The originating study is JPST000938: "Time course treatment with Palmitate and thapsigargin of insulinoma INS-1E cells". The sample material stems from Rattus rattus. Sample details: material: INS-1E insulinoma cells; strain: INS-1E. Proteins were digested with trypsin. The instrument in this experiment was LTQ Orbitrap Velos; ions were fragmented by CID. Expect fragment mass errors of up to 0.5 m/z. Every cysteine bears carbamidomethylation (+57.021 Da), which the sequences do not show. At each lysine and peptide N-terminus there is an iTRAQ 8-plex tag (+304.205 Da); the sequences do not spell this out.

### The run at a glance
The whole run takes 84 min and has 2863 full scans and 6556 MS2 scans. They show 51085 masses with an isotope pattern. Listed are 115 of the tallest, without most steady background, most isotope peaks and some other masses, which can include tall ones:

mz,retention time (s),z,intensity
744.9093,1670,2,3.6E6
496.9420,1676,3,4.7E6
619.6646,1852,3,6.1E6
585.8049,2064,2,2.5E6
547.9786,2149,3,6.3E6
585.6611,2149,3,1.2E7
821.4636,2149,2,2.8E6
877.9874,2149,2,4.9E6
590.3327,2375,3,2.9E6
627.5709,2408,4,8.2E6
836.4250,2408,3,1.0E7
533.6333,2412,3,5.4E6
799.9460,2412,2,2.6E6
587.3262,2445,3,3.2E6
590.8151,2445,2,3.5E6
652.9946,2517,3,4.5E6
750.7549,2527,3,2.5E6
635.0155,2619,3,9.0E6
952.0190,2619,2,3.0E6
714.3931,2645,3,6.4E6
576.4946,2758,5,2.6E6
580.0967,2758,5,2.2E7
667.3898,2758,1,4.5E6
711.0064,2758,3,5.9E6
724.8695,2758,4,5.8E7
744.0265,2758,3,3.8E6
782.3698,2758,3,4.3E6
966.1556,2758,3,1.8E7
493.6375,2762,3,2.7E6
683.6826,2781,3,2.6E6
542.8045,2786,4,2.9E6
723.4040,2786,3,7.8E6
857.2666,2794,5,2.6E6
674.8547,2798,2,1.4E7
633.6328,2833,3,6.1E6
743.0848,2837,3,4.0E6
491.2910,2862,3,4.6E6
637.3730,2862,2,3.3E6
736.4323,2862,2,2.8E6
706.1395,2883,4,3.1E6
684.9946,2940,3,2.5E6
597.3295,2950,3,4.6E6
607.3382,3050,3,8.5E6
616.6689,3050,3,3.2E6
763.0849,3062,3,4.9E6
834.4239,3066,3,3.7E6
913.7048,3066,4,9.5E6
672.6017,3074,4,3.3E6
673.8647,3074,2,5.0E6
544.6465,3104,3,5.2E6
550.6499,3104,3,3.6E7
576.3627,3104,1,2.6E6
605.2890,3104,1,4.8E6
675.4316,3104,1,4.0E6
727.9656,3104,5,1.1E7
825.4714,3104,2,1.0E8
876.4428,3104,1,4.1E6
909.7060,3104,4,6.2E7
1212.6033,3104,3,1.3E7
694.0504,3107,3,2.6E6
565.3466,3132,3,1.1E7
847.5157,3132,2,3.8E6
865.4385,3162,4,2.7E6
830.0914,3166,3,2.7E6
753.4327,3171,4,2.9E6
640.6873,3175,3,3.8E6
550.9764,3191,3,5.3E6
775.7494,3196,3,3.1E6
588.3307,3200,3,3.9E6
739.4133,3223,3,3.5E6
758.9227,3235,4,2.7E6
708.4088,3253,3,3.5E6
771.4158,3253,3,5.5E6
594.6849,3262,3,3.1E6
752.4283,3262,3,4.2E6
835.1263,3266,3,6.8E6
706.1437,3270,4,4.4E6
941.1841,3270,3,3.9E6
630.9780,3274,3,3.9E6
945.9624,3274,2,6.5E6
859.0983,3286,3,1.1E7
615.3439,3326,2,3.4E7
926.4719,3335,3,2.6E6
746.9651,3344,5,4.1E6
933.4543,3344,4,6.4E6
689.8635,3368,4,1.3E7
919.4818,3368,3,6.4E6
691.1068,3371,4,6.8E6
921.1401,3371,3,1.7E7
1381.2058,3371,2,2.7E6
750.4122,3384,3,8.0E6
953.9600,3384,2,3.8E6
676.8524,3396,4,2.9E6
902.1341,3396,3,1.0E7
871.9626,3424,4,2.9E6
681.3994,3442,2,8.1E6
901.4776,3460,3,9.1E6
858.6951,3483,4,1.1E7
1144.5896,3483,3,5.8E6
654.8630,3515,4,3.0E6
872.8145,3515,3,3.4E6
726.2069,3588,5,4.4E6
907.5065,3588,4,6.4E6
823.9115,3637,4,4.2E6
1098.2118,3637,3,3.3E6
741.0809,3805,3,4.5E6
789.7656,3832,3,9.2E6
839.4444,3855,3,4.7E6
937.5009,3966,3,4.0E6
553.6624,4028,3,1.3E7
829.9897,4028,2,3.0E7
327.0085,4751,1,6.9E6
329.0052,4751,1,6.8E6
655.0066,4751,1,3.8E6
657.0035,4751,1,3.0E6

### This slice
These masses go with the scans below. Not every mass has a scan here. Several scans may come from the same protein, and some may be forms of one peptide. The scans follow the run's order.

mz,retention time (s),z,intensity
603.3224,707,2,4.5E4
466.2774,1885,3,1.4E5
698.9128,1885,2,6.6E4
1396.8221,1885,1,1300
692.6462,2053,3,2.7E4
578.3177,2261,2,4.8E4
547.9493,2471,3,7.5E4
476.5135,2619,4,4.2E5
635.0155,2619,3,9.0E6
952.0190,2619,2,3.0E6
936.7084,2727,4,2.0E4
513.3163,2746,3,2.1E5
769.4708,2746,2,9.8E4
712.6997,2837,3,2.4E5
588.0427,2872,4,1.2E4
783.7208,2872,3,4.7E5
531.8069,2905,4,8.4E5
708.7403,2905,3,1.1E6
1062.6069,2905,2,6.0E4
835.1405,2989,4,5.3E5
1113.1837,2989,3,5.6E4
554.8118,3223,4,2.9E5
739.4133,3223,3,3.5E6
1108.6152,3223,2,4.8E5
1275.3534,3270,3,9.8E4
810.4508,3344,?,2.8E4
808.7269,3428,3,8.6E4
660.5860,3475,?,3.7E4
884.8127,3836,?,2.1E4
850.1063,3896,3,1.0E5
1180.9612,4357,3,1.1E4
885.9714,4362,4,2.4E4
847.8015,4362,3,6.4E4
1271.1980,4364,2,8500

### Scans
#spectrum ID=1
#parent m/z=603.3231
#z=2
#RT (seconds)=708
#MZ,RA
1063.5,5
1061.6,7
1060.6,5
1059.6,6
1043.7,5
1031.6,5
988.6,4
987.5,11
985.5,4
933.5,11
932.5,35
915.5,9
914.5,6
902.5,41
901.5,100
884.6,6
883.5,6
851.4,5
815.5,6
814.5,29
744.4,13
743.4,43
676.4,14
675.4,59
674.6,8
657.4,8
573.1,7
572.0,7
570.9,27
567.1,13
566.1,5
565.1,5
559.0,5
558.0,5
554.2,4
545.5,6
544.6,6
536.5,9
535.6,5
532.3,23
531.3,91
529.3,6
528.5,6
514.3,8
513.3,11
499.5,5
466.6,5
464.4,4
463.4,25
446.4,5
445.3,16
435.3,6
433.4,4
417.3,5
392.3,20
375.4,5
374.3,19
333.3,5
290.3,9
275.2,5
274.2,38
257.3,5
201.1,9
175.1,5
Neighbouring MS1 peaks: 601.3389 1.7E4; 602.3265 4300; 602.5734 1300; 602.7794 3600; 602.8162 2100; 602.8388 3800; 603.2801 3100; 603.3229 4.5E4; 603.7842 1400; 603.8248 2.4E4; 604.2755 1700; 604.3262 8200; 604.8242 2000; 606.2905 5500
Ion assignments:
175.1	y1 +R
274.2	y2 +V
531.3	y4 +QE
743.4	y6 +PD
814.5	y7 +A
392.3	b1 +S
463.4	b2 +A
675.4	b4 +PD
932.5	b6 +QE
1031.6	b7 +V
513.3	y4-H2O
445.3	b2-H2O
657.4	b4-H2O
914.5	b6-H2O
915.5	b6-NH3
435.3	a2
446.4	b2-H2O isotope
464.4	b2 isotope
532.3	y4 isotope
676.4	b4 isotope
744.4	y6 isotope
815.5	y7 isotope
933.5	b6 isotope
Possible identities:
1) SAPDQEVR (confidence 98%)

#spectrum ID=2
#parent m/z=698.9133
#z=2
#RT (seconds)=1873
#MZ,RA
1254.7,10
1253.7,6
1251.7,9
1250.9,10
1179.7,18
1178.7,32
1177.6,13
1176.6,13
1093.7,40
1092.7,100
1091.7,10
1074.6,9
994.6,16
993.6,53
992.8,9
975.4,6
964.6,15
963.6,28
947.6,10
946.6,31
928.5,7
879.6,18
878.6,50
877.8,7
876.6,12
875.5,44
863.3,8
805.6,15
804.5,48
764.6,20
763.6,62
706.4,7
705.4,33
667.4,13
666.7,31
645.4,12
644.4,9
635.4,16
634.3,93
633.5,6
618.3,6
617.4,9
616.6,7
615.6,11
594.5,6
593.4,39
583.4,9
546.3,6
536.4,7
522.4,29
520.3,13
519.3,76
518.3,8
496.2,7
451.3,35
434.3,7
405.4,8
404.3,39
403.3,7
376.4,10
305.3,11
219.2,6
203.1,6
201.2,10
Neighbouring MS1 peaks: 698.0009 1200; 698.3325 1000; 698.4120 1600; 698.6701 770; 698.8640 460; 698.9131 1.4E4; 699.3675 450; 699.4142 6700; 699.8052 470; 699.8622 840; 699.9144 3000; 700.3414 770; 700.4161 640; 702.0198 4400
Ion assignments:
451.3	y1 +K
522.4	y2 +A
593.4	y3 +A
763.6	y5 +AV
878.6	y6 +D
993.6	y7 +D
404.3	b1 +V
519.3	b2 +D
634.3	b3 +D
705.4	b4 +A
804.5	b5 +V
875.5	b6 +A
946.6	b7 +A
434.3	y1-NH3
928.5	b7-H2O
376.4	a1
405.4	b1 isotope
520.3	b2 isotope
594.5	y3 isotope
635.4	b3 isotope
706.4	b4 isotope
764.6	y5 isotope
805.6	b5 isotope
876.6	b6 isotope
879.6	y6 isotope
947.6	b7 isotope
994.6	y7 isotope
Possible identities:
1) VDDAVAAK (confidence 99%)

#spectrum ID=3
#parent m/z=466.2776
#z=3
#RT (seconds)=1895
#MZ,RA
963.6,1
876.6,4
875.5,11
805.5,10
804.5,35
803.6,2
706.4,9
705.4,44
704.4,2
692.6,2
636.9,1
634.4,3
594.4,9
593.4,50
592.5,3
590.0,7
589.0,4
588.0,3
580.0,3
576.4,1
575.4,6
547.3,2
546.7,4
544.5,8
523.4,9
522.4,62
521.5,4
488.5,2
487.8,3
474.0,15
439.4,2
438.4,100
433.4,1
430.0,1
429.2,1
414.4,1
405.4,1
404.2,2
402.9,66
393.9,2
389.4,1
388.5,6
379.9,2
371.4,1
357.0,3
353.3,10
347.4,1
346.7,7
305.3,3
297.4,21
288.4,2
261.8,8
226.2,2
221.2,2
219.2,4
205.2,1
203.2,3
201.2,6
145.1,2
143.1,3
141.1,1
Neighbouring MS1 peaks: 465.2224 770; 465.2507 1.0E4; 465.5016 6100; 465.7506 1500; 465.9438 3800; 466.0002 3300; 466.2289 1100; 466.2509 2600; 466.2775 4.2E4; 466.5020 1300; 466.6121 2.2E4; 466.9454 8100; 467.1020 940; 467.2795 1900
Same neutral mass as scan 2, at another charge and at about the same time. Recurring here: scan 2's b1, b3, b4, b5, b6, y2 and y3.
Ion assignments:
522.4	y2 +AK
261.8	y2(2+)
593.4	y3 +A
297.4	y3(2+)
346.7	y4(2+) +V
404.2	b1 +V
634.4	b3 +DD
705.4	b4 +A
353.3	b4(2+)
804.5	b5 +V
402.9	b5(2+)
875.5	b6 +A
438.4	b6(2+)
474.0	b7(2+) +A
575.4	y3-H2O
393.9	b5-H2O(2+)
523.4	y2 isotope
576.4	y3-H2O isotope
594.4	y3 isotope
706.4	b4 isotope
805.5	b5 isotope
876.6	b6 isotope
Possible identities:
1) VDDAVAAK (confidence 99%)

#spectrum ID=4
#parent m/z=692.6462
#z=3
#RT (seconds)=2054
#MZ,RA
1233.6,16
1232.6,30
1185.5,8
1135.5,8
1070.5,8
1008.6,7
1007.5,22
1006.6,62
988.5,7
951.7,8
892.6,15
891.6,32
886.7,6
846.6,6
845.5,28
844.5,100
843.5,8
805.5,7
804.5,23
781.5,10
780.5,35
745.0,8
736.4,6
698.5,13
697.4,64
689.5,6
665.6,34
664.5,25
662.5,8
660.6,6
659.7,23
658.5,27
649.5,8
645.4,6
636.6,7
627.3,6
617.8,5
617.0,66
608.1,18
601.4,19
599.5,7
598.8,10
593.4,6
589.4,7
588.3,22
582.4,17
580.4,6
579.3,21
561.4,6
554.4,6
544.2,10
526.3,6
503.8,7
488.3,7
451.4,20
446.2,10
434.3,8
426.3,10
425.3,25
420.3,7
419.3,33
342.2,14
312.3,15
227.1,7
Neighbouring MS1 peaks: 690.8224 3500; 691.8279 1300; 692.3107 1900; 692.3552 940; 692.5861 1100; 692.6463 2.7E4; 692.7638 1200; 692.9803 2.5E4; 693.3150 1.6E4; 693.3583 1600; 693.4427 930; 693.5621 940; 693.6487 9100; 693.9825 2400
Ion assignments:
312.3	y2 +HR
425.3	y3 +L
588.3	y4 +Y
689.5	y5 +T
804.5	y6 +D
891.6	y7 +S
446.2	y7(2+)
1006.6	y8 +D
503.8	y8(2+)
1135.5	y9 +E
1232.6	y10 +P
617.0	y10(2+)
419.3	b1 +N
582.4	b2 +Y
697.4	b3 +D
844.5	b4 +M(+15.99)
1070.5	b6 +PE
1185.5	b7 +D
593.4	b7(2+)
745.0	b10(2+) +SDT
951.7	b13(2+) +YLH
988.5	y8-H2O
608.1	y10-H2O(2+)
554.4	a2
420.3	b1 isotope
589.4	y4 isotope
698.5	b3 isotope
805.5	y6 isotope
845.5	b4 isotope
892.6	y7 isotope
1007.5	y8 isotope
1233.6	y10 isotope
Possible identities:
1) NYDM(+15.99)PEDSDTYLHR (confidence 99%)

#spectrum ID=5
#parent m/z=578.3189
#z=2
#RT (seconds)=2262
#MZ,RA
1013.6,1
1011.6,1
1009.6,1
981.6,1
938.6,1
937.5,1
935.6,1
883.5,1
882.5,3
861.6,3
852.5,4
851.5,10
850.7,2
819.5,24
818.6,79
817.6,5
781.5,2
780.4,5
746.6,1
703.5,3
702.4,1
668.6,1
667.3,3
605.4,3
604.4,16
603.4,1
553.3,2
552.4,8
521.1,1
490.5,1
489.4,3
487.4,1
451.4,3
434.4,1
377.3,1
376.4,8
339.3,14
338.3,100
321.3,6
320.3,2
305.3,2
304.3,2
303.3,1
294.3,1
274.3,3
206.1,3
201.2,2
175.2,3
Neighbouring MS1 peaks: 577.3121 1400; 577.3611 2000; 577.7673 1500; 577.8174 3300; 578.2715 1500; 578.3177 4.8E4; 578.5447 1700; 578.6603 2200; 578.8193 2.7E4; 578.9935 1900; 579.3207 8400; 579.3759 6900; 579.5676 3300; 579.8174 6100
Ion assignments:
175.2	y1 +R
338.3	y2 +Y
552.4	y4 +VD
667.3	y5 +D
780.4	y6 +L
376.4	b1 +A
489.4	b2 +L
604.4	b3 +D
703.5	b4 +V
818.6	b5 +D
981.6	b6 +Y
321.3	y2-NH3
377.3	b1 isotope
490.5	b2 isotope
553.3	y4 isotope
605.4	b3 isotope
781.5	y6 isotope
819.5	b5 isotope
Possible identities:
1) ALDVDYR (confidence 99%)

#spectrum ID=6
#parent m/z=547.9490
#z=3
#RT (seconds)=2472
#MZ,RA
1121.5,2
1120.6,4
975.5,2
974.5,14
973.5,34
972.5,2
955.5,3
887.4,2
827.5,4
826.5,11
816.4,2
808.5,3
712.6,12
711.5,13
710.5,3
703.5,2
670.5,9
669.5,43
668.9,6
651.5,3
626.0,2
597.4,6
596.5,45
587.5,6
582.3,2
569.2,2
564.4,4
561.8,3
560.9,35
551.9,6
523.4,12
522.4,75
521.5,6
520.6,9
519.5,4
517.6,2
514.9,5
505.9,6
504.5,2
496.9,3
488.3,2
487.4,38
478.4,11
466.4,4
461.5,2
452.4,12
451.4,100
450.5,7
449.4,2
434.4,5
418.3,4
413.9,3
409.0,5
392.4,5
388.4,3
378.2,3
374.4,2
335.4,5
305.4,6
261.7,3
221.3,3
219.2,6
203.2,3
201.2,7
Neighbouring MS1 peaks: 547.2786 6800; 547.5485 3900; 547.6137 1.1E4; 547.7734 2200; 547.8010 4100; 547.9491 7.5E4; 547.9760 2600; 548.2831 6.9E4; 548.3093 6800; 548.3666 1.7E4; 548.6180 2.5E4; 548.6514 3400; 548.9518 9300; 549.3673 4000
Ion assignments:
451.4	y1 +K
522.4	y2 +A
669.5	y3 +F
335.4	y3(2+)
409.0	y4(2+) +M(+15.99)
466.4	y5(2+) +D
392.4	b1 +S
449.4	b2 +G
711.5	b4 +FD
826.5	b5 +D
413.9	b5(2+)
973.5	b6 +M(+15.99)
487.4	b6(2+)
1120.6	b7 +F
560.9	b7(2+)
434.4	y1-NH3
504.5	y2-H2O
651.5	y3-H2O
808.5	b5-H2O
955.5	b6-H2O
478.4	b6-H2O(2+)
596.5	b3 or b8(2+)
452.4	y1 isotope
523.4	y2 isotope
670.5	y3 isotope
827.5	b5 isotope
974.5	b6 isotope
1121.5	b7 isotope
Possible identities:
1) SGFDDM(+15.99)FAK (confidence 99%)

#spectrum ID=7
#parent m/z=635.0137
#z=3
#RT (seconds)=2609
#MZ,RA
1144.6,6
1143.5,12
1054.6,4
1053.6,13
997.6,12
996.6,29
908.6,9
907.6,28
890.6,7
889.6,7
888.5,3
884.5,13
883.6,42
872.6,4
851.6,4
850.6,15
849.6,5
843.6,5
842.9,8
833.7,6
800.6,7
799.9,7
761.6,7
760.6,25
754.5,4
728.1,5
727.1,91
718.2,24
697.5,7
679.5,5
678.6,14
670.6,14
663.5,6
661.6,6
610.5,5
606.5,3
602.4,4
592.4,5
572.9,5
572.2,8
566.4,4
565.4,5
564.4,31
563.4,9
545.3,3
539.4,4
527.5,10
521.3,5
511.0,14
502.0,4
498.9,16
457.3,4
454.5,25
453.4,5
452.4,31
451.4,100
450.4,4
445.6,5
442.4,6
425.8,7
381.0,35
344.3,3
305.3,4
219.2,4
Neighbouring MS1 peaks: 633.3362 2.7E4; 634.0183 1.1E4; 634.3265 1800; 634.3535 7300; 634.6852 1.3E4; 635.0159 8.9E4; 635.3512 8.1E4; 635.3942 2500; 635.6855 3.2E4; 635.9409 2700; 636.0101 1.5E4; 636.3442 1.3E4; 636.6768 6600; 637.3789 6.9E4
Ion assignments:
451.4	y1 +K
564.4	y2 +I
678.6	y3 +N
850.6	y5 +N(+0.98)G
425.8	y5(2+)
907.6	y6 +G
454.5	y6(2+)
511.0	y7(2+) +L
539.4	b2 +FS
610.5	b3 +A
697.5	b4 +S
754.5	b5 +G
883.6	b6 +E
442.4	b6(2+)
996.6	b7 +L
498.9	b7(2+)
1053.6	b8 +G
527.5	b8(2+)
670.6	b11(2+) +N(+0.98)GN
727.1	b12(2+) +I
890.6	y6-NH3
592.4	b3-H2O
718.2	b12-H2O(2+) or y12-NH3(2+)
565.4	y2 isotope
851.6	y5 isotope
884.5	b6 isotope
908.6	y6 isotope
997.6	b7 isotope
1054.6	b8 isotope
Possible identities:
1) FSASGELGN(+0.98)GNIK (confidence 90%)

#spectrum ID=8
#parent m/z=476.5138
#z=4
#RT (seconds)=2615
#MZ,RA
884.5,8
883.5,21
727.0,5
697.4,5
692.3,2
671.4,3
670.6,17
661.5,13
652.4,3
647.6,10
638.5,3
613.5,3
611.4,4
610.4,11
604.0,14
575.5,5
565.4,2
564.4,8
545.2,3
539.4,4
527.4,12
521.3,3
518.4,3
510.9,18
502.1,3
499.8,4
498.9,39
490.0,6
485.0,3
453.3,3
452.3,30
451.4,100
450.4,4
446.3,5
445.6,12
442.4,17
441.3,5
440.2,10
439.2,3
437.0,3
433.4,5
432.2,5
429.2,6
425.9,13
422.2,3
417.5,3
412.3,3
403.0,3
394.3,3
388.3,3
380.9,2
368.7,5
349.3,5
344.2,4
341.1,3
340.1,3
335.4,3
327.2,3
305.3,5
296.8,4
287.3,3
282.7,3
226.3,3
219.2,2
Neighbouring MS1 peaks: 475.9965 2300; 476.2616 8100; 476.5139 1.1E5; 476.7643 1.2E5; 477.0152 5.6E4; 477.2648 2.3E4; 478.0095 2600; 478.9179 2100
The same neutral mass as scan 7, at another charge and at about the same time. Recurring here: that scan's b6(2+), b7(2+), b8(2+), b11(2+), y1, y2, y5(2+) and y7(2+).
Ion assignments:
451.4	y1 +K
564.4	y2 +I
425.9	y5(2+) +N(+0.98)GN
510.9	y7(2+) +LG
575.5	y8(2+) +E
604.0	y9(2+) +G
647.6	y10(2+) +S
539.4	b2 +FS
610.4	b3 +A
697.4	b4 +S
883.5	b6 +GE
442.4	b6(2+)
498.9	b7(2+) +L
527.4	b8(2+) +G
670.6	b11(2+) +N(+0.98)GN
661.5	b11-H2O(2+) or y3-NH3
565.4	y2 isotope
611.4	b3 isotope
884.5	b6 isotope
Possible identities:
1) FSASGELGN(+0.98)GNIK (confidence 55%)
2) FSASGELGNGN(+0.98)IK (confidence 35%)
Same sequence; the site is what is uncertain.

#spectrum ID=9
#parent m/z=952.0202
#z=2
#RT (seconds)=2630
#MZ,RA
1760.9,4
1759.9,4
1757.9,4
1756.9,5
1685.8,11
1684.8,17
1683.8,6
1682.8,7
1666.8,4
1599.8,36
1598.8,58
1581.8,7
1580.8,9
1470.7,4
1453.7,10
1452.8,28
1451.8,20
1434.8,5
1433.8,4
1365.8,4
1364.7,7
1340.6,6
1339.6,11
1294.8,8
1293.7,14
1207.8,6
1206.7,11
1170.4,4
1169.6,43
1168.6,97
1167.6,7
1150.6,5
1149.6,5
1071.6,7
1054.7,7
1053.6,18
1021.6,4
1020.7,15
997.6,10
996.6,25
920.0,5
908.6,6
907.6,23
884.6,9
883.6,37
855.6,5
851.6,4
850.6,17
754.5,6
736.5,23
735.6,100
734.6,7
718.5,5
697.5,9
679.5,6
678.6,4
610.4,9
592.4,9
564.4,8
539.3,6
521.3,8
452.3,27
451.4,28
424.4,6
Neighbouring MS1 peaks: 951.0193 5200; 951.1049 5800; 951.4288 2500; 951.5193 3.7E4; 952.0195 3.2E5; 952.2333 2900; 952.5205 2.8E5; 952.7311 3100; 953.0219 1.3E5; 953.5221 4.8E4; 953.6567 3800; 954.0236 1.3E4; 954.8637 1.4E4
The same neutral mass as scan 7, at another charge and at about the same time. Recurring here: scan 7's b6, b7, b8, y1, y2, y3, y5 and y6.
Ion assignments:
451.4	y1 +K
564.4	y2 +I
678.6	y3 +N
735.6	y4 +G
850.6	y5 +N(+0.98)
907.6	y6 +G
1020.7	y7 +L
1149.6	y8 +E
1206.7	y9 +G
1293.7	y10 +S
1364.7	y11 +A
1451.8	y12 +S
452.3	b1 +F
539.3	b2 +S
610.4	b3 +A
697.5	b4 +S
754.5	b5 +G
883.6	b6 +E
996.6	b7 +L
1053.6	b8 +G
1168.6	b9 +N(+0.98)
1339.6	b11 +GN
1452.8	b12 +I
718.5	y4-NH3
1433.8	y12-H2O
521.3	b2-H2O
592.4	b3-H2O
679.5	b4-H2O
1150.6	b9-H2O
424.4	a1
851.6	y5 isotope
884.6	b6 isotope
908.6	y6 isotope
997.6	b7 isotope
1021.6	y7 isotope
1054.7	b8 isotope
1169.6	b9 isotope
1294.8	y10 isotope
1340.6	b11 isotope
1365.8	y11 isotope
1453.7	b12 isotope
Possible identities:
1) FSASGELGN(+0.98)GNIK (confidence 98%)

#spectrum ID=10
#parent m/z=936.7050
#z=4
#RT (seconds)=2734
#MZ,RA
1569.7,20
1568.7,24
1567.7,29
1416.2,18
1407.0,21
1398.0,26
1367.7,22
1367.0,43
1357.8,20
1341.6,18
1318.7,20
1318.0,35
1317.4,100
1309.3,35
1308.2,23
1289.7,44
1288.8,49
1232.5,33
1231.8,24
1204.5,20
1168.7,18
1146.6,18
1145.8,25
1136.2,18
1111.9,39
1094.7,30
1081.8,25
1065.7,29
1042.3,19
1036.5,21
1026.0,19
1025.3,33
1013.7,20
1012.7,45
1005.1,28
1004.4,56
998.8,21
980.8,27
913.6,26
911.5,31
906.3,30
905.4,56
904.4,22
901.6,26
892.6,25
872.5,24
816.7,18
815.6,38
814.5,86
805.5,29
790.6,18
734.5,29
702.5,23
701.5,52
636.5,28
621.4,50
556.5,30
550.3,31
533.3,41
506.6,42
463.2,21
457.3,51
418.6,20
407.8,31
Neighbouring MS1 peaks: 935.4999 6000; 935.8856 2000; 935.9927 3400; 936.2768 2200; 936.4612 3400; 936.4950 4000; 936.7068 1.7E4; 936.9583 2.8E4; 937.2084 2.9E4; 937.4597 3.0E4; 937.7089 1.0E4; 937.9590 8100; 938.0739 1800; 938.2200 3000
Ion assignments:
463.2	y3 +CQR
550.3	y4 +S
621.4	y5 +A
734.5	y6 +L
805.5	y7 +A
1025.3	y18(2+)
1081.8	y19(2+) +I
1145.8	y20(2+) +Q
1231.8	y22(2+) +N(+0.98)G
1288.8	y23(2+) +N
1317.4	y24(2+) +G
1367.0	y25(2+) +V
911.5	y25(3+)
1416.2	y26(2+) +V
533.3	b2 +NN
701.5	b4 +PA
814.5	b5 +I
913.6	b6 +V
1012.7	b7 +V
1111.9	b8 +V
1168.7	b9 +G
1308.2	y24-H2O(2+)
1357.8	y25-H2O(2+)
702.5	b4 isotope
815.6	b5 isotope
1013.7	b7 isotope
Possible identities:
1) NNPAIVVVGNN(+0.98)GQINYDHQNDGATQALASCQR (confidence 50%)
2) NNPAIVVVGNNGQIN(+0.98)YDHQNDGATQALASCQR (confidence 20%)
3) NNPAIVVVGN(+0.98)NGQINYDHQNDGATQALASCQR (confidence 5%)
4) NNPAIVVVGNNGQINYDHQN(+0.98)DGATQALASCQR (confidence 5%)
5) something unlisted (confidence 20%)
Same sequence; the site is what is uncertain.

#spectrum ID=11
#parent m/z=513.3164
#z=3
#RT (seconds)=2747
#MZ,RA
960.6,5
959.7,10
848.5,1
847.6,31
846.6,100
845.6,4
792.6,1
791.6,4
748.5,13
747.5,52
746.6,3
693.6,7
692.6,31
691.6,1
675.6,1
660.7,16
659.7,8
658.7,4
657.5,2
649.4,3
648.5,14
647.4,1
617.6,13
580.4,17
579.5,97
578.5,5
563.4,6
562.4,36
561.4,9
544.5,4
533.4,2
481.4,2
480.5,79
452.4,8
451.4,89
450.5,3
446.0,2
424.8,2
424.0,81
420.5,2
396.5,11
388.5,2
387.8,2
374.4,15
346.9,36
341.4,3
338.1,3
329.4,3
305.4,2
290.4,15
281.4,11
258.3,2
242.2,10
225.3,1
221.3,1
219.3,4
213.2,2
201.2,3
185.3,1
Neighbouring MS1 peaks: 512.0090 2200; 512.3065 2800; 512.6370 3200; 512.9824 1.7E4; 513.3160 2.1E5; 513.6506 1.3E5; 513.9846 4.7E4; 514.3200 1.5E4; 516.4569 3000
Ion assignments:
451.4	y1 +K
579.5	y2 +Q
290.4	y2(2+)
692.6	y3 +I
346.9	y3(2+)
791.6	y4 +V
396.5	y4(2+)
446.0	y5(2+) +V
533.4	b2 +DI
648.5	b3 +D
747.5	b4 +V
374.4	b4(2+)
846.6	b5 +V
424.0	b5(2+)
959.7	b6 +I
480.5	b6(2+)
544.5	b7(2+) +Q
561.4	y2-H2O
562.4	y2-NH3
452.4	y1 isotope
563.4	y2-NH3 isotope
580.4	y2 isotope
649.4	b3 isotope
693.6	y3 isotope
748.5	b4 isotope
792.6	y4 isotope
847.6	b5 isotope
960.6	b6 isotope
Possible identities:
1) DIDVVIQK (confidence 99%)

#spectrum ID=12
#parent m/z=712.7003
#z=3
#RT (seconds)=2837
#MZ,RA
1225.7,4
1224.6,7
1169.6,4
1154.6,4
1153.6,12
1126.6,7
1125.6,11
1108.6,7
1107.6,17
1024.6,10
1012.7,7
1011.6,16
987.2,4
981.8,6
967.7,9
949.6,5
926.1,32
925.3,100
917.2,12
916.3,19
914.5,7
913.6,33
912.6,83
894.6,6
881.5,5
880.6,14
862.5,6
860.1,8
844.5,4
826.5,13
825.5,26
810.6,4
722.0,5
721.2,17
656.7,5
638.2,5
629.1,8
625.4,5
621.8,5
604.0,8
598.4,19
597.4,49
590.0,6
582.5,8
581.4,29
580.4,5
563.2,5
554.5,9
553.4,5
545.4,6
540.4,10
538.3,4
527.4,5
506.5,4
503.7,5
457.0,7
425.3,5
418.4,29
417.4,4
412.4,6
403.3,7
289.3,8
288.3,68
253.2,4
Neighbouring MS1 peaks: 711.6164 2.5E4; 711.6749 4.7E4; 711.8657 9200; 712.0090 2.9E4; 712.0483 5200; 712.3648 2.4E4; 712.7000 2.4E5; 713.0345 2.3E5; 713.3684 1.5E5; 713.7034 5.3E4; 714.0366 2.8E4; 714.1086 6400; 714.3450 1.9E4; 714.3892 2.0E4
Ion assignments:
288.3	y2 +IR
403.3	y3 +D
540.4	y4 +H
597.4	y5 +G
825.5	y7 +LD
912.6	y8 +S
457.0	y8(2+)
1011.6	y9 +V
506.5	y9(2+)
1169.6	y11 +GT
629.1	y12(2+) +S
721.2	y14(2+) +PS
860.1	y16(2+) +YD
418.4	b1 +L
581.4	b2 +Y
880.6	b5 +DPS
967.7	b6 +S
1024.6	b7 +G
1125.6	b8 +T
1224.6	b9 +V
925.3	b15(2+)
981.8	b16(2+) +I
580.4	y5-NH3
894.6	y8-H2O
862.5	b5-H2O
949.6	b6-H2O
1107.6	b8-H2O
554.5	b8-H2O(2+)
604.0	b9-H2O(2+)
916.3	b15-H2O(2+)
553.4	a2
582.5	b2 isotope
598.4	y5 isotope
826.5	y7 isotope
881.5	b5 isotope
913.6	y8 isotope
1012.7	y9 isotope
1108.6	b8-H2O isotope
1126.6	b8 isotope
1225.7	b9 isotope
Possible identities:
1) LYDPSSGTVSLDGHDIR (confidence 99%)

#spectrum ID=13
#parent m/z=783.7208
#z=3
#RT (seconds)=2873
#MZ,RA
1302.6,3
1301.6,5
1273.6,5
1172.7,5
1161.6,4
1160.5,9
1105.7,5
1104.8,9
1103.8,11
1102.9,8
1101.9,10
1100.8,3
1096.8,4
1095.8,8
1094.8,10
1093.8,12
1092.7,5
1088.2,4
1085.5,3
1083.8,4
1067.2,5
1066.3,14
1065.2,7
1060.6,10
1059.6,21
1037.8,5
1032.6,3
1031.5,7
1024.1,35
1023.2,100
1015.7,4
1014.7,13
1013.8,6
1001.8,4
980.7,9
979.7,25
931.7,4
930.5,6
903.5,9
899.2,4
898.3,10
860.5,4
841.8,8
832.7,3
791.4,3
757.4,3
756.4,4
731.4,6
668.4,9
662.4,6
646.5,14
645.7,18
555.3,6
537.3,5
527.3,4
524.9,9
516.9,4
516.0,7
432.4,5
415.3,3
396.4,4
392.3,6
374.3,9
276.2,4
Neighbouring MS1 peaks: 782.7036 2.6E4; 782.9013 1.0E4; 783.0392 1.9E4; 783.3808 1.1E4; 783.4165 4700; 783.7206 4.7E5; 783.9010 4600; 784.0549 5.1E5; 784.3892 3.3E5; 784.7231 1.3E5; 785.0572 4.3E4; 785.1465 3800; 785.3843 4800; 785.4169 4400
Ion assignments:
276.2	y2 +TR
432.4	y3 +R
662.4	y5 +TE
791.4	y6 +E
396.4	y6(2+)
524.9	y8(2+) +QE
645.7	y10(2+) +IE
898.3	y14(2+)
979.7	y15(2+) +Y
392.3	b1 +S
555.3	b2 +Y
668.4	b3 +I
930.5	b5 +DF
1059.6	b6 +E
1172.7	b7 +I
1301.6	b8 +E
1088.2	b15(2+)
415.3	y3-NH3
903.5	y7-NH3
1160.5	y9-NH3
537.3	b2-H2O
527.3	a2
931.7	b5 isotope
1060.6	b6 isotope
1161.6	y9-NH3 isotope
1302.6	b8 isotope
Possible identities:
1) SYIDFEIEQEETERTR (confidence 99%)

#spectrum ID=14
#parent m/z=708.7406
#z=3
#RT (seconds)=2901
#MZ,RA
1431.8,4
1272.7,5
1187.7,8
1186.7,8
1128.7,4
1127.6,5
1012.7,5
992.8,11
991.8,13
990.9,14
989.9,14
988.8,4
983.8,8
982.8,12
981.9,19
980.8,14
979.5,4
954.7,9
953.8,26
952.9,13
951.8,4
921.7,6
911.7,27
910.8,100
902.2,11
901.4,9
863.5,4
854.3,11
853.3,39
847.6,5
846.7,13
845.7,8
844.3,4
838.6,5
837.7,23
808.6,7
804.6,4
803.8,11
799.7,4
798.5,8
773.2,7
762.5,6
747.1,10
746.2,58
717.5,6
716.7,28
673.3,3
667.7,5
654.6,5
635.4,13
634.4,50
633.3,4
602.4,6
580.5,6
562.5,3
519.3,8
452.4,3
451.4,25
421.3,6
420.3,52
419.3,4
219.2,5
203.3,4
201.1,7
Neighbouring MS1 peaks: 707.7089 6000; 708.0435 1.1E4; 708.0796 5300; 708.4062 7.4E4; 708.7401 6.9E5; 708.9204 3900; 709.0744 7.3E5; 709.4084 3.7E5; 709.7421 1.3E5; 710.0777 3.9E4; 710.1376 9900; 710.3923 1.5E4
Ion assignments:
451.4	y1 +K
580.5	y2 +E
808.6	y4 +DL
921.7	y5 +L
746.2	y11(2+)
803.8	y12(2+) +D
853.3	y13(2+) +V
420.3	b1 +D
519.3	b2 +V
634.4	b3 +D
762.5	b5 +GA
863.5	b6 +T
602.4	b9(2+) +LAR
1431.8	b11 +LD
716.7	b11(2+)
773.2	b12(2+) +L
837.7	b13(2+) +E
562.5	y2-H2O
1186.7	b9-NH3
421.3	b1 isotope
452.4	y1 isotope
635.4	b3 isotope
Possible identities:
1) DVDGATLARLDLEK (confidence 99%)

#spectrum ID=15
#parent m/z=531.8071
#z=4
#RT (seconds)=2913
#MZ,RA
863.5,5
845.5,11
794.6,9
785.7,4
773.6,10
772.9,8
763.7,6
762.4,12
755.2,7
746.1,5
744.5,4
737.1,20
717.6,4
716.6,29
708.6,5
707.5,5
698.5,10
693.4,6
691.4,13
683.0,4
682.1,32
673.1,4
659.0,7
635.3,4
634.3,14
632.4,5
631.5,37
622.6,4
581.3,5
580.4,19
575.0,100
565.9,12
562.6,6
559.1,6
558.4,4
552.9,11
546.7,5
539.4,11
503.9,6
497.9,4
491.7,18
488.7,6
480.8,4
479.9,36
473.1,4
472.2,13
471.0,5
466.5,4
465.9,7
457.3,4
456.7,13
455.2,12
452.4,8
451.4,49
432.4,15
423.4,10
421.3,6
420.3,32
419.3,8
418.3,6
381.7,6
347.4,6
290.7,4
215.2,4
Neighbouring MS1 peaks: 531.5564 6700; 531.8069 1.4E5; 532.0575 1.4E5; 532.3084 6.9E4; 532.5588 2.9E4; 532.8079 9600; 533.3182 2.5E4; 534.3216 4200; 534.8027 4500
The same neutral mass as scan 14, at another charge and at about the same time. Recurring here: that scan's b3, b5, b6, b11(2+), b12(2+), y1, y2 and y11(2+).
Ion assignments:
451.4	y1 +K
580.4	y2 +E
290.7	y2(2+)
693.4	y3 +L
539.4	y6(2+) +RLD
575.0	y7(2+) +A
631.5	y8(2+) +L
682.1	y9(2+) +T
455.2	y9(3+)
746.1	y11(2+) +GA
420.3	b1 +D
634.3	b3 +VD
691.4	b4 +G
762.4	b5 +A
863.5	b6 +T
432.4	b6(2+)
659.0	b10(2+)
716.6	b11(2+) +D
772.9	b12(2+) +L
565.9	y7-H2O(2+)
737.1	y11-H2O(2+)
794.6	y12-H2O(2+)
845.5	b6-H2O
479.9	b7-H2O(2+)
421.3	b1 isotope
452.4	y1 isotope
581.3	y2 isotope
635.3	b3 isotope
Possible identities:
1) DVDGATLARLDLEK (confidence 99%)

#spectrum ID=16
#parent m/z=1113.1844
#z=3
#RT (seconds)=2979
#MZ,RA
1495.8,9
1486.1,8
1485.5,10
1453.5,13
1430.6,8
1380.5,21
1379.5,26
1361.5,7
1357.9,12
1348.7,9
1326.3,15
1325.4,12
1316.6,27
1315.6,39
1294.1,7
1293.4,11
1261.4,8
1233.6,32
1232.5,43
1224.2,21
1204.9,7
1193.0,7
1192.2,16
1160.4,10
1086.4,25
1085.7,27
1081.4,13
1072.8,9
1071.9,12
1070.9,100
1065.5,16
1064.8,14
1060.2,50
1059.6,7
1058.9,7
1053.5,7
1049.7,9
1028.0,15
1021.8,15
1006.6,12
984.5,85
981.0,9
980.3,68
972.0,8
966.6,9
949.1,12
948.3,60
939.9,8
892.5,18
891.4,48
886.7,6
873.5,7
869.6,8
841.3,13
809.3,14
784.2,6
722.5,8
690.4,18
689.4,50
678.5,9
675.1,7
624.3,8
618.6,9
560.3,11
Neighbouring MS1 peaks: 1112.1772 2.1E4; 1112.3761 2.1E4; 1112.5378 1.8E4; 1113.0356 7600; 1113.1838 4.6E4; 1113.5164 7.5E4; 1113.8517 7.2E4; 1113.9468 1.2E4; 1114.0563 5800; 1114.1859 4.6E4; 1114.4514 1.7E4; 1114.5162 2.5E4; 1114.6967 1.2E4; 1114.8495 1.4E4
Compared with scan 4, the neutral mass is about 1261.61 Da heavier. Shared peaks include that scan's y5, y7, y8 and y10. Moved by the same mass, divided by the ion's charge: scan 4's b7(2+) to 1224.2 (b18(2+) here).
Ion assignments:
689.4	y5
891.4	y7 +SD
1006.6	y8 +D
1232.5	y10 +PE
1379.5	y11 +M(+15.99)
886.7	y14(2+) +NYD
1357.9	y22(2+)
624.3	b3 +GM(+15.99)D
618.6	b8(2+)
1348.7	b9 +I
675.1	b9(2+)
784.2	b11(2+) +AF
841.3	b12(2+) +N
980.3	b14(2+) +YD
1053.5	b15(2+) +M(+15.99)
1224.2	b18(2+) +PED
1325.4	b20(2+) +SD
873.5	y7-H2O
1361.5	y11-H2O
690.4	y5 isotope
892.5	y7 isotope
1233.6	y10 isotope
1380.5	y11 isotope
Possible identities:
1) GM(+15.99)DIERVNIAFNYDM(+15.99)PEDSDTYLHR (confidence 90%)

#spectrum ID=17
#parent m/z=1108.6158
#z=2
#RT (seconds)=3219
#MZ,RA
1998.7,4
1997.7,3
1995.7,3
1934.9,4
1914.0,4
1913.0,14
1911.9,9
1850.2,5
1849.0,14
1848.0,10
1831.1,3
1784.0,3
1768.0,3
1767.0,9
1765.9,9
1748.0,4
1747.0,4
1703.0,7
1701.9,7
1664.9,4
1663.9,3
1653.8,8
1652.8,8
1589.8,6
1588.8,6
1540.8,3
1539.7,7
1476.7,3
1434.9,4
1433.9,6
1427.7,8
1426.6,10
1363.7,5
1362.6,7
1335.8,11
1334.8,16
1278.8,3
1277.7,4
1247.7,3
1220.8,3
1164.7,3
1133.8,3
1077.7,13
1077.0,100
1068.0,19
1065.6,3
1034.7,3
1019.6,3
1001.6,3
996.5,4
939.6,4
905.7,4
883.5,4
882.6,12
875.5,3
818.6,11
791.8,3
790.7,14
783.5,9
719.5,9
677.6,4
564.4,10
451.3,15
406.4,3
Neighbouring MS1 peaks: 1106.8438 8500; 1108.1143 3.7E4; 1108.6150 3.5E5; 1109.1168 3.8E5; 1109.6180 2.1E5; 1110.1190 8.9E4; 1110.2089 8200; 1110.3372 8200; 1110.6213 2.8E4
Ion assignments:
451.3	y1 +K
564.4	y2 +L
677.6	y3 +I
790.7	y4 +L
905.7	y5 +D
1034.7	y6 +E
1133.8	y7 +V
1220.8	y8 +S
1277.7	y9 +G
1334.8	y10 +G
1433.9	y11 +V
1663.9	y13 +TE
406.4	b1 +T
783.5	b4 +M(+15.99)TE
882.6	b5 +V
939.6	b6 +G
996.5	b7 +G
1426.6	b11
1539.7	b12 +L
1652.8	b13 +I
1765.9	b14 +L
1065.6	b8-H2O
1164.7	b9-H2O
791.8	y4 isotope
883.5	b5 isotope
1278.8	y9 isotope
1335.8	y10 isotope
1427.7	b11 isotope
1434.9	y11 isotope
1540.8	b12 isotope
1653.8	b13 isotope
1767.0	b14 isotope
Possible identities:
1) TM(+15.99)TEVGGSVEDLILK (confidence 99%)

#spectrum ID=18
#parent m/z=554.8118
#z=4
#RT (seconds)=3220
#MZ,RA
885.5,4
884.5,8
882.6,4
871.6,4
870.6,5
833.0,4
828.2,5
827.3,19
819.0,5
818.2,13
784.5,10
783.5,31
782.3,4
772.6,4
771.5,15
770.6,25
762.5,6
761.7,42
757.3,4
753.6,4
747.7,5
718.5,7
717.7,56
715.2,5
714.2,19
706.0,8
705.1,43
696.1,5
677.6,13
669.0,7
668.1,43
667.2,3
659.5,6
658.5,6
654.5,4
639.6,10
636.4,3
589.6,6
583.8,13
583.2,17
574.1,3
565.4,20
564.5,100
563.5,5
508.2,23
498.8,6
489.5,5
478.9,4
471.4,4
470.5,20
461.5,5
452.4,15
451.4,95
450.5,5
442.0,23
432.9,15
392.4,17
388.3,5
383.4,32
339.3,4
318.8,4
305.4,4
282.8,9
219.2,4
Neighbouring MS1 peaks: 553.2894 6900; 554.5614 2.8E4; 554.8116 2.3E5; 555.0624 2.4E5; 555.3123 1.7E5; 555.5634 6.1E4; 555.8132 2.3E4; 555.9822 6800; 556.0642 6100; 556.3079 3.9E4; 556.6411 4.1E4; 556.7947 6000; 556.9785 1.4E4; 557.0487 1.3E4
The same neutral mass as scan 17, at another charge and at about the same time. The peaks in common include scan 17's b4, b5, y1, y2 and y3.
Ion assignments:
451.4	y1 +K
564.5	y2 +L
282.8	y2(2+)
677.6	y3 +I
639.6	y9(2+)
668.1	y10(2+) +G
717.7	y11(2+) +V
782.3	y12(2+) +E
654.5	b3 +TM(+15.99)T
783.5	b4 +E
392.4	b4(2+)
882.6	b5 +V
442.0	b5(2+)
470.5	b6(2+) +G
714.2	b11(2+)
770.6	b12(2+) +L
827.3	b13(2+) +I
636.4	b3-H2O
583.2	b9-H2O(2+)
705.1	b11-H2O(2+)
761.7	b12-H2O(2+)
818.2	b13-H2O(2+)
452.4	y1 isotope
565.4	y2 isotope
784.5	b4 isotope
Possible identities:
1) TM(+15.99)TEVGGSVEDLILK (confidence 99%)

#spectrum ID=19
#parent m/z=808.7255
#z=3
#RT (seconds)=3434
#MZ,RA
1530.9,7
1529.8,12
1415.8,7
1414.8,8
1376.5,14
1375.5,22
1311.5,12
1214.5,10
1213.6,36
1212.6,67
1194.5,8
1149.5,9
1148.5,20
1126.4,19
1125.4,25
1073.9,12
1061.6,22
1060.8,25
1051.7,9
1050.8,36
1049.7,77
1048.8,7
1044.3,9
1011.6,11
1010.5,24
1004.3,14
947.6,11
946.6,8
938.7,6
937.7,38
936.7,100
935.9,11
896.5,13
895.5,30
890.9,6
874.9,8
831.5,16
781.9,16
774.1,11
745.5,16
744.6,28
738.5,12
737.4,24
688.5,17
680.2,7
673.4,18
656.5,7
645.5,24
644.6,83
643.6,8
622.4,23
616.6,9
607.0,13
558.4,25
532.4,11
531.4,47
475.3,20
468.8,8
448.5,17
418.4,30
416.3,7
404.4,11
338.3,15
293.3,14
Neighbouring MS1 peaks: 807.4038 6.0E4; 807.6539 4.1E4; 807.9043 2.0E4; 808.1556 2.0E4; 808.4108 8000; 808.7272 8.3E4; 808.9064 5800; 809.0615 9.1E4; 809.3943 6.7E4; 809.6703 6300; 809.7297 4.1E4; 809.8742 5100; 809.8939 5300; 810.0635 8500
Ion assignments:
338.3	y2 +YR
475.3	y3 +H
622.4	y4 +M(+15.99)
737.4	y5 +D
895.5	y7 +SA
448.5	y7(2+)
1010.5	y8 +D
1125.4	y9 +D
1212.6	y10 +S
607.0	y10(2+)
1375.5	y11 +Y
688.5	y11(2+)
890.9	y14(2+) +YEL
947.6	y15(2+) +I
1004.3	y16(2+) +L
418.4	b1 +I
531.4	b2 +L
644.6	b3 +I
936.7	b5 +YE
1049.7	b6 +L
1414.8	b9 +YSD
1529.8	b10 +D
1044.3	b15(2+)
1194.5	y10-H2O
616.6	a3
532.4	b2 isotope
645.5	b3 isotope
738.5	y5 isotope
896.5	y7 isotope
937.7	b5 isotope
1011.6	y8 isotope
1050.8	b6 isotope
1126.4	y9 isotope
1213.6	y10 isotope
1376.5	y11 isotope
1415.8	b9 isotope
1530.9	b10 isotope
Possible identities:
1) ILIYELYSDDSADM(+15.99)HYR (confidence 99%)

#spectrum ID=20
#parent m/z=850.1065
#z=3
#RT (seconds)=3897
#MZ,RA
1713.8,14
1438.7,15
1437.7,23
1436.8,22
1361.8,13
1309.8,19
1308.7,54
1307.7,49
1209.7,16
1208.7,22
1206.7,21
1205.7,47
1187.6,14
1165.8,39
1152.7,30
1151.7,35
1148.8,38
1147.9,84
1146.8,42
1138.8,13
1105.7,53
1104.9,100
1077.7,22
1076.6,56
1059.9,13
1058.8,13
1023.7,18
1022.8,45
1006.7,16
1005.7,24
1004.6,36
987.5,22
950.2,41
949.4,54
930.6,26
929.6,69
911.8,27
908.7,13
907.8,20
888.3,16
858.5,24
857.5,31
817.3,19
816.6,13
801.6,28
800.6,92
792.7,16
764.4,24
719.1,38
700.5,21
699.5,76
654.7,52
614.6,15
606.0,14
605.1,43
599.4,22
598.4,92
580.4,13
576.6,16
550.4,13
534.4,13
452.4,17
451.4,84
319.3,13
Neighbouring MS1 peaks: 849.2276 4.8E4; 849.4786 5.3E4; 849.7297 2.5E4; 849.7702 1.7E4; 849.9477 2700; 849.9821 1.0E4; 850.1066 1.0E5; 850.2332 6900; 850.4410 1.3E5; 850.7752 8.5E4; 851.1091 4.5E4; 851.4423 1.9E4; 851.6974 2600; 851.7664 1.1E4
Ion assignments: -
Possible identities: no confident match

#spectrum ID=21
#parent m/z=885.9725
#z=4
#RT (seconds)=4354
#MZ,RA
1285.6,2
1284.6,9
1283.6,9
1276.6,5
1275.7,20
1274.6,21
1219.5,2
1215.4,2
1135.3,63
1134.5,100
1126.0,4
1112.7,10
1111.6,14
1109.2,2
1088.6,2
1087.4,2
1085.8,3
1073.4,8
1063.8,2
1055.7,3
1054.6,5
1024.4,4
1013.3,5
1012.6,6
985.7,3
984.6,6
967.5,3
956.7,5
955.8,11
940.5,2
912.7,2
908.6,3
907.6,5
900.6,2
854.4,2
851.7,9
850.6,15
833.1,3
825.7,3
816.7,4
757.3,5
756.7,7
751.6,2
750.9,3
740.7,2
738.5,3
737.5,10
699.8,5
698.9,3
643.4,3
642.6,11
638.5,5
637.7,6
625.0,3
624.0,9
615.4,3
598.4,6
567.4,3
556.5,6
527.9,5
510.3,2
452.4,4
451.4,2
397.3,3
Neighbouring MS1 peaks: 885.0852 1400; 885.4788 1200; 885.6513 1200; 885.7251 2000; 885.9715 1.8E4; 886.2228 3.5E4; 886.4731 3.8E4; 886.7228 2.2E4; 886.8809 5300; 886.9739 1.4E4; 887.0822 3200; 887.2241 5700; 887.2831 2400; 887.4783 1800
Ion assignments:
451.4	y1 +K
598.4	y2 +M(+15.99)
940.5	y5 +DNL
1283.6	y8 +PVF
642.6	y8(2+)
698.9	y9(2+) +L
955.8	y14(2+)
1085.8	y16(2+) +FI
1134.5	y17(2+) +P
452.4	b1 +F
567.4	b2 +D
737.5	b4 +GI
850.6	b5 +L
907.6	b6 +G
1054.6	b7 +M(+15.99)
1111.6	b8 +G
1274.6	b9 +Y
1073.4	b17(2+)
738.5	b4 isotope
851.7	b5 isotope
908.6	b6 isotope
1055.7	b7 isotope
1112.7	b8 isotope
1275.7	b9 isotope
1284.6	y8 isotope
Possible identities:
1) FDGILGM(+15.99)GYPFISVNNVLPVFDNLM(+15.99)K (confidence 99%)

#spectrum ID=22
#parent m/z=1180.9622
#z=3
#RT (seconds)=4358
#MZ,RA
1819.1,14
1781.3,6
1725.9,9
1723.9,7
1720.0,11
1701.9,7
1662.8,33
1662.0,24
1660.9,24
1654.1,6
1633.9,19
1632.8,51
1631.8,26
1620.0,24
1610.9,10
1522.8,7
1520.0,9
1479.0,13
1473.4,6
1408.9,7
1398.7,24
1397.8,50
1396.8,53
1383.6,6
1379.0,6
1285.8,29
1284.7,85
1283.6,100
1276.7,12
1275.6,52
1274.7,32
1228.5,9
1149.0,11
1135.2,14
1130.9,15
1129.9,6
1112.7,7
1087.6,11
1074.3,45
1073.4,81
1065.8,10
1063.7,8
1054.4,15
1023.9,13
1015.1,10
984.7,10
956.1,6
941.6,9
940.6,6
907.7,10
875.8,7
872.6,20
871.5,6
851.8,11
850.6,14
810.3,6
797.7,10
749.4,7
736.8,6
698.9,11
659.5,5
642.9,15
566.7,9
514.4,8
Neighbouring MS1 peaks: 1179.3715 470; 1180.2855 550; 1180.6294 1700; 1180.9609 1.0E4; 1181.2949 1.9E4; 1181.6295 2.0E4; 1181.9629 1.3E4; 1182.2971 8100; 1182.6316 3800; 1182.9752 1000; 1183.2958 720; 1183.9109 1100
The same neutral mass as scan 21, at another charge and at about the same time. The peaks in common include that scan's b5, b6, b7, b9, b17(2+), y5, y8 and y9(2+).
Ion assignments:
940.6	y5
1087.6	y6 +F
1283.6	y8 +PV
1396.8	y9 +L
698.9	y9(2+)
1723.9	y12 +NNV
850.6	b5
907.7	b6 +G
1054.4	b7 +M(+15.99)
1274.7	b9 +GY
1631.8	b12 +PFI
1023.9	b16(2+)
1073.4	b17(2+) +V
1129.9	b18(2+) +L
1479.0	y24-H2O(2+) or y10-NH3
1284.7	y8 isotope
1397.8	y9 isotope
Possible identities:
1) FDGILGM(+15.99)GYPFISVNNVLPVFDNLM(+15.99)K (confidence 90%)

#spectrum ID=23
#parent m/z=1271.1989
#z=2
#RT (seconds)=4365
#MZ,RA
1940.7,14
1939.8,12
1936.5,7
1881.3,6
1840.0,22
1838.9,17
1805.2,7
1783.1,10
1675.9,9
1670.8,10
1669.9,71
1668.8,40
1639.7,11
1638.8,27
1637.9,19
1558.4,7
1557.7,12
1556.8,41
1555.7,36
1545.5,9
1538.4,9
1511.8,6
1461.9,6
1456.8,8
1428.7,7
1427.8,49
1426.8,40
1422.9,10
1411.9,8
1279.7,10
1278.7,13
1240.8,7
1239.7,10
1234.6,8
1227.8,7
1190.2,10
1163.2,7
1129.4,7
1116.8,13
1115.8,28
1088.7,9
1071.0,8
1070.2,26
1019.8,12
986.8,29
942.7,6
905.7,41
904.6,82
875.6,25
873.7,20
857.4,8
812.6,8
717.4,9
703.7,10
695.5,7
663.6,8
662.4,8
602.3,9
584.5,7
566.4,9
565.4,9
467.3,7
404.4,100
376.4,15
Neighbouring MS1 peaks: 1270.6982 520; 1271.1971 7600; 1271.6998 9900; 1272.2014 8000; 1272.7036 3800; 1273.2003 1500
Ion assignments:
662.4	y5
904.6	y7 +LE
1019.8	y8 +D
1426.8	y11 +YPF
1555.7	y12 +E
1668.8	y13 +I
1838.9	y15 +GI
404.4	b1 +V
602.3	b3 +PT
703.7	b4 +T
873.7	b6 +GI
986.8	b7 +I
1115.8	b8 +E
1278.7	b9 +Y
1637.9	b12 +PFD
584.5	b3-H2O
376.4	a1
905.7	y7 isotope
1116.8	b8 isotope
1279.7	b9 isotope
1556.8	y12 isotope
1840.0	y15 isotope
Possible identities:
1) VPTTGIIEYPFDLENIIFR (confidence 99%)

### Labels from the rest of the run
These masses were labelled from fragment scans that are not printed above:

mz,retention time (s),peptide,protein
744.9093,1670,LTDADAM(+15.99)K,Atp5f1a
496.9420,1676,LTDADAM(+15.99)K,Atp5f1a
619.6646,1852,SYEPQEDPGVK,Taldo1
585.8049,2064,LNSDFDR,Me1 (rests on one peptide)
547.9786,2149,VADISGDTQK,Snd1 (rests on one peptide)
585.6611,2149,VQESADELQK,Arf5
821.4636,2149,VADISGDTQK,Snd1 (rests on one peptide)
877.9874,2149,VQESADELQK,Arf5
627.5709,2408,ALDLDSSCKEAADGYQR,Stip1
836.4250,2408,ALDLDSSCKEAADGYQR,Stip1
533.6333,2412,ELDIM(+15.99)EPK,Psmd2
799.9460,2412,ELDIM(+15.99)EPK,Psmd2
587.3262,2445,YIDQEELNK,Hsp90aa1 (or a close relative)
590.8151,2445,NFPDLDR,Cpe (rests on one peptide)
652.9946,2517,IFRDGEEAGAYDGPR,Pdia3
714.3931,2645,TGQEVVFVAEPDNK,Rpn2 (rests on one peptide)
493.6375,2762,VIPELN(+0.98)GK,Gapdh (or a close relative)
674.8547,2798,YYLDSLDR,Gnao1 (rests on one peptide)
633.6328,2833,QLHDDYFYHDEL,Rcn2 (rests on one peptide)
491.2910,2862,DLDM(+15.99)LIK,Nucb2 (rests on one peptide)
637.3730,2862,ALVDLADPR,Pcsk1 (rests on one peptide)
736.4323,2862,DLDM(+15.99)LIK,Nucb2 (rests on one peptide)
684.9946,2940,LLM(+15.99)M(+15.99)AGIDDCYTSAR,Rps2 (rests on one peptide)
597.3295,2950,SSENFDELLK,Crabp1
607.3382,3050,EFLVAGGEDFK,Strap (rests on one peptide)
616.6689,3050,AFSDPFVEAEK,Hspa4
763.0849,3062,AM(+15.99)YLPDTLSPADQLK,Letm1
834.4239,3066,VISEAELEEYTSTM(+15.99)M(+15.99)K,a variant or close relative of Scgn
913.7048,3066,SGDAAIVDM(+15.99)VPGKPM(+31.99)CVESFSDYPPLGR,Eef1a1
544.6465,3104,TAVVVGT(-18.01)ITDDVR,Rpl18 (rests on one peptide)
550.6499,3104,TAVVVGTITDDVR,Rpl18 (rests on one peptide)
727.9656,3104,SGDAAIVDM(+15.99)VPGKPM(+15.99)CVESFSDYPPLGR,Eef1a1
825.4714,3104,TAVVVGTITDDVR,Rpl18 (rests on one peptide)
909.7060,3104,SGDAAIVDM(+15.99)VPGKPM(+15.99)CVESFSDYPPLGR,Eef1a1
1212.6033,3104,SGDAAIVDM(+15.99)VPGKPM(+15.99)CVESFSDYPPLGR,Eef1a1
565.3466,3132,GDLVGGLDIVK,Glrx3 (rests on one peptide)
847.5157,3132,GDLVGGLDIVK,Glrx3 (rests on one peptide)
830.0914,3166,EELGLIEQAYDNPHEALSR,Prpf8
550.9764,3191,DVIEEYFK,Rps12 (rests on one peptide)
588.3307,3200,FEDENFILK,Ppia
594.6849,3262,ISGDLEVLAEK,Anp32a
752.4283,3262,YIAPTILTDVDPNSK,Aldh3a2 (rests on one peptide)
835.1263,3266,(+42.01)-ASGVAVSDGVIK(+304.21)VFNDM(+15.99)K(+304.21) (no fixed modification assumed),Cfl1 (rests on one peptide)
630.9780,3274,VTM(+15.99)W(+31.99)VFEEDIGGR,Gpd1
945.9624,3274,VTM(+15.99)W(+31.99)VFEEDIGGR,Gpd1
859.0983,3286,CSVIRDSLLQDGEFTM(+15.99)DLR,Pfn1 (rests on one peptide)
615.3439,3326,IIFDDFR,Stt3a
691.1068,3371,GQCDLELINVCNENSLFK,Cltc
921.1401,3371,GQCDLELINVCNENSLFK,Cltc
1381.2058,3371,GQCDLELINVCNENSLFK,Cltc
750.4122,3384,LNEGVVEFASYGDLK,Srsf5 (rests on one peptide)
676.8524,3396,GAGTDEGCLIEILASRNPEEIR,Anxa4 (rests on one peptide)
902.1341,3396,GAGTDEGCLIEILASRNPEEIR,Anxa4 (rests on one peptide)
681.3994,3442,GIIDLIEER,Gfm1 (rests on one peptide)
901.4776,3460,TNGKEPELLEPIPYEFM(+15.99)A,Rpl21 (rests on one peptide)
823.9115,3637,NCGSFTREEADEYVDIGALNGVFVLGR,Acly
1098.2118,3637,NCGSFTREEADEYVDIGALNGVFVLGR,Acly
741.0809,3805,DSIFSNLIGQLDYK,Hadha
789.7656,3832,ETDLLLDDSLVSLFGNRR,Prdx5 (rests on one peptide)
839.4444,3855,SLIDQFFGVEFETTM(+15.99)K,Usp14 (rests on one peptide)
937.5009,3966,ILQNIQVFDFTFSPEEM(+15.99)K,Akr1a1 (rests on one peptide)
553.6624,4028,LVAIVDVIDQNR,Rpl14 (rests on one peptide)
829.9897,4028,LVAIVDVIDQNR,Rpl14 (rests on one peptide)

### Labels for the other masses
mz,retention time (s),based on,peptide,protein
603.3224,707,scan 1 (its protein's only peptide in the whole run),SAPDQEVR,Arl3 (rests on one peptide)
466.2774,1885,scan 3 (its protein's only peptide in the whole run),VDDAVAAK,Tmem141 (rests on one peptide)
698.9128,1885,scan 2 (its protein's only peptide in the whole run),VDDAVAAK,Tmem141 (rests on one peptide)
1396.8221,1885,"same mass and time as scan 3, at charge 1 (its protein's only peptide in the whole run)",VDDAVAAK,Tmem141 (rests on one peptide)
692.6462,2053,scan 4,NYDM(+15.99)PEDSDTYLHR,Ddx39b (or a close relative)
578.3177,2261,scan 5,ALDVDYR,Crnkl1
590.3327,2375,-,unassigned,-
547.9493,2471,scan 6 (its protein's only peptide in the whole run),SGFDDM(+15.99)FAK,Ranbp2 (rests on one peptide)
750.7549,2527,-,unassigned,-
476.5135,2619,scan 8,FSASGELGN(+0.98)GNIK (site uncertain),Pcna
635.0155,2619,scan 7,FSASGELGN(+0.98)GNIK,Pcna
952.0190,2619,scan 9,FSASGELGN(+0.98)GNIK,Pcna
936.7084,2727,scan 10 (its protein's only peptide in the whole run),NNPAIVVVGNN(+0.98)GQINYDHQNDGATQALASCQR (site uncertain),Lman1 (rests on one peptide)
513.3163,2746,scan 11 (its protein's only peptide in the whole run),DIDVVIQK,Parp8 (rests on one peptide)
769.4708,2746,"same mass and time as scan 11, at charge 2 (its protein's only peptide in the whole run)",DIDVVIQK,Parp8 (rests on one peptide)
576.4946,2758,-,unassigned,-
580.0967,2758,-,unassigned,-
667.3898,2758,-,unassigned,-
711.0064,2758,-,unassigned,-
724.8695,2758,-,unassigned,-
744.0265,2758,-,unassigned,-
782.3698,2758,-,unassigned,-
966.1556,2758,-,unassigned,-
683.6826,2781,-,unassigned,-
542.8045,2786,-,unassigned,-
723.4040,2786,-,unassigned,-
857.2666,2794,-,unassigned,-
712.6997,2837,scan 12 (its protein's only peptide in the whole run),LYDPSSGTVSLDGHDIR,Abcb10 (rests on one peptide)
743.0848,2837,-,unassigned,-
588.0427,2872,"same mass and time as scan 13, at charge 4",SYIDFEIEQEETERTR,Crnkl1
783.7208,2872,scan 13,SYIDFEIEQEETERTR,Crnkl1
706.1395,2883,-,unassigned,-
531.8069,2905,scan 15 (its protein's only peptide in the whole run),DVDGATLARLDLEK,Ina (rests on one peptide)
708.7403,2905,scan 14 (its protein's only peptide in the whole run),DVDGATLARLDLEK,Ina (rests on one peptide)
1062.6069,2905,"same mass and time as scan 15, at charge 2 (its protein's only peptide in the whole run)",DVDGATLARLDLEK,Ina (rests on one peptide)
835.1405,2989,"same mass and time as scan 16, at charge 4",GM(+15.99)DIERVNIAFNYDM(+15.99)PEDSDTYLHR,Ddx39b
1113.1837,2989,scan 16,GM(+15.99)DIERVNIAFNYDM(+15.99)PEDSDTYLHR,Ddx39b
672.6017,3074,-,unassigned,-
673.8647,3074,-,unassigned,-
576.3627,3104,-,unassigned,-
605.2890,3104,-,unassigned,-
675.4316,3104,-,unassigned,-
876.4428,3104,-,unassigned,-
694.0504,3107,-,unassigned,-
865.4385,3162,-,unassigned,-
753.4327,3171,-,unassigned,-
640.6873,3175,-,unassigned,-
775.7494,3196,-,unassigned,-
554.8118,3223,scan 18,TM(+15.99)TEVGGSVEDLILK,Ctsd
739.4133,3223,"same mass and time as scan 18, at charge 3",TM(+15.99)TEVGGSVEDLILK,Ctsd
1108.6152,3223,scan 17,TM(+15.99)TEVGGSVEDLILK,Ctsd
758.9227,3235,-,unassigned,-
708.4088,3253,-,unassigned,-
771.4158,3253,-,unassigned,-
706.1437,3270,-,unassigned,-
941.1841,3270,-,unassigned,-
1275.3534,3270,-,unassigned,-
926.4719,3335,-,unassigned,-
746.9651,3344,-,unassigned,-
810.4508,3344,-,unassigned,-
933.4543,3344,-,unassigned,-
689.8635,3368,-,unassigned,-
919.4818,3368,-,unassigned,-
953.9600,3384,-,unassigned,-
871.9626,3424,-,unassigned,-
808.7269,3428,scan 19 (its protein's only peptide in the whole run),ILIYELYSDDSADM(+15.99)HYR,Ift122 (rests on one peptide)
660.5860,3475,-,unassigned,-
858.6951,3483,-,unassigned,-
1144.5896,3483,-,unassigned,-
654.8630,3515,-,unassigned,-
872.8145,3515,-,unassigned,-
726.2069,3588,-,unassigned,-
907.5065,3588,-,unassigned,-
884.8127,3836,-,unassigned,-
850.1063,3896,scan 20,unassigned,-
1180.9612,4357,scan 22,FDGILGM(+15.99)GYPFISVNNVLPVFDNLM(+15.99)K,Ctsd
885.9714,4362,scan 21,FDGILGM(+15.99)GYPFISVNNVLPVFDNLM(+15.99)K,Ctsd
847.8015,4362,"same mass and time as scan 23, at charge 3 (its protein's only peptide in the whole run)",VPTTGIIEYPFDLENIIFR,Gna11 (rests on one peptide)
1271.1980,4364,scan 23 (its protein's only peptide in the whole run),VPTTGIIEYPFDLENIIFR,Gna11 (rests on one peptide)
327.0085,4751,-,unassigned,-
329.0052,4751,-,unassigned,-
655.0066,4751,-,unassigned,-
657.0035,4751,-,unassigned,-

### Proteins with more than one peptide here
- Scans 4 and 16: 2 peptides of Spliceosome RNA helicase Ddx39b (Ddx39b, Q63413, Rattus norvegicus). These scans cover residues 350-374 of its 428 residues. 1 of the peptides could also come from a close relative.
- Scans 5 and 13: 2 peptides of Crooked neck-like protein 1 (Crnkl1, P63155, Rattus norvegicus). These scans cover residues 107-113 and 520-535 of its 690 residues.
- Scans 17, 18, 21 and 22: 2 peptides of Cathepsin D (Ctsd, A6HY44, Rattus norvegicus). These scans cover residues 35-49 and 190-215 of its 407 residues.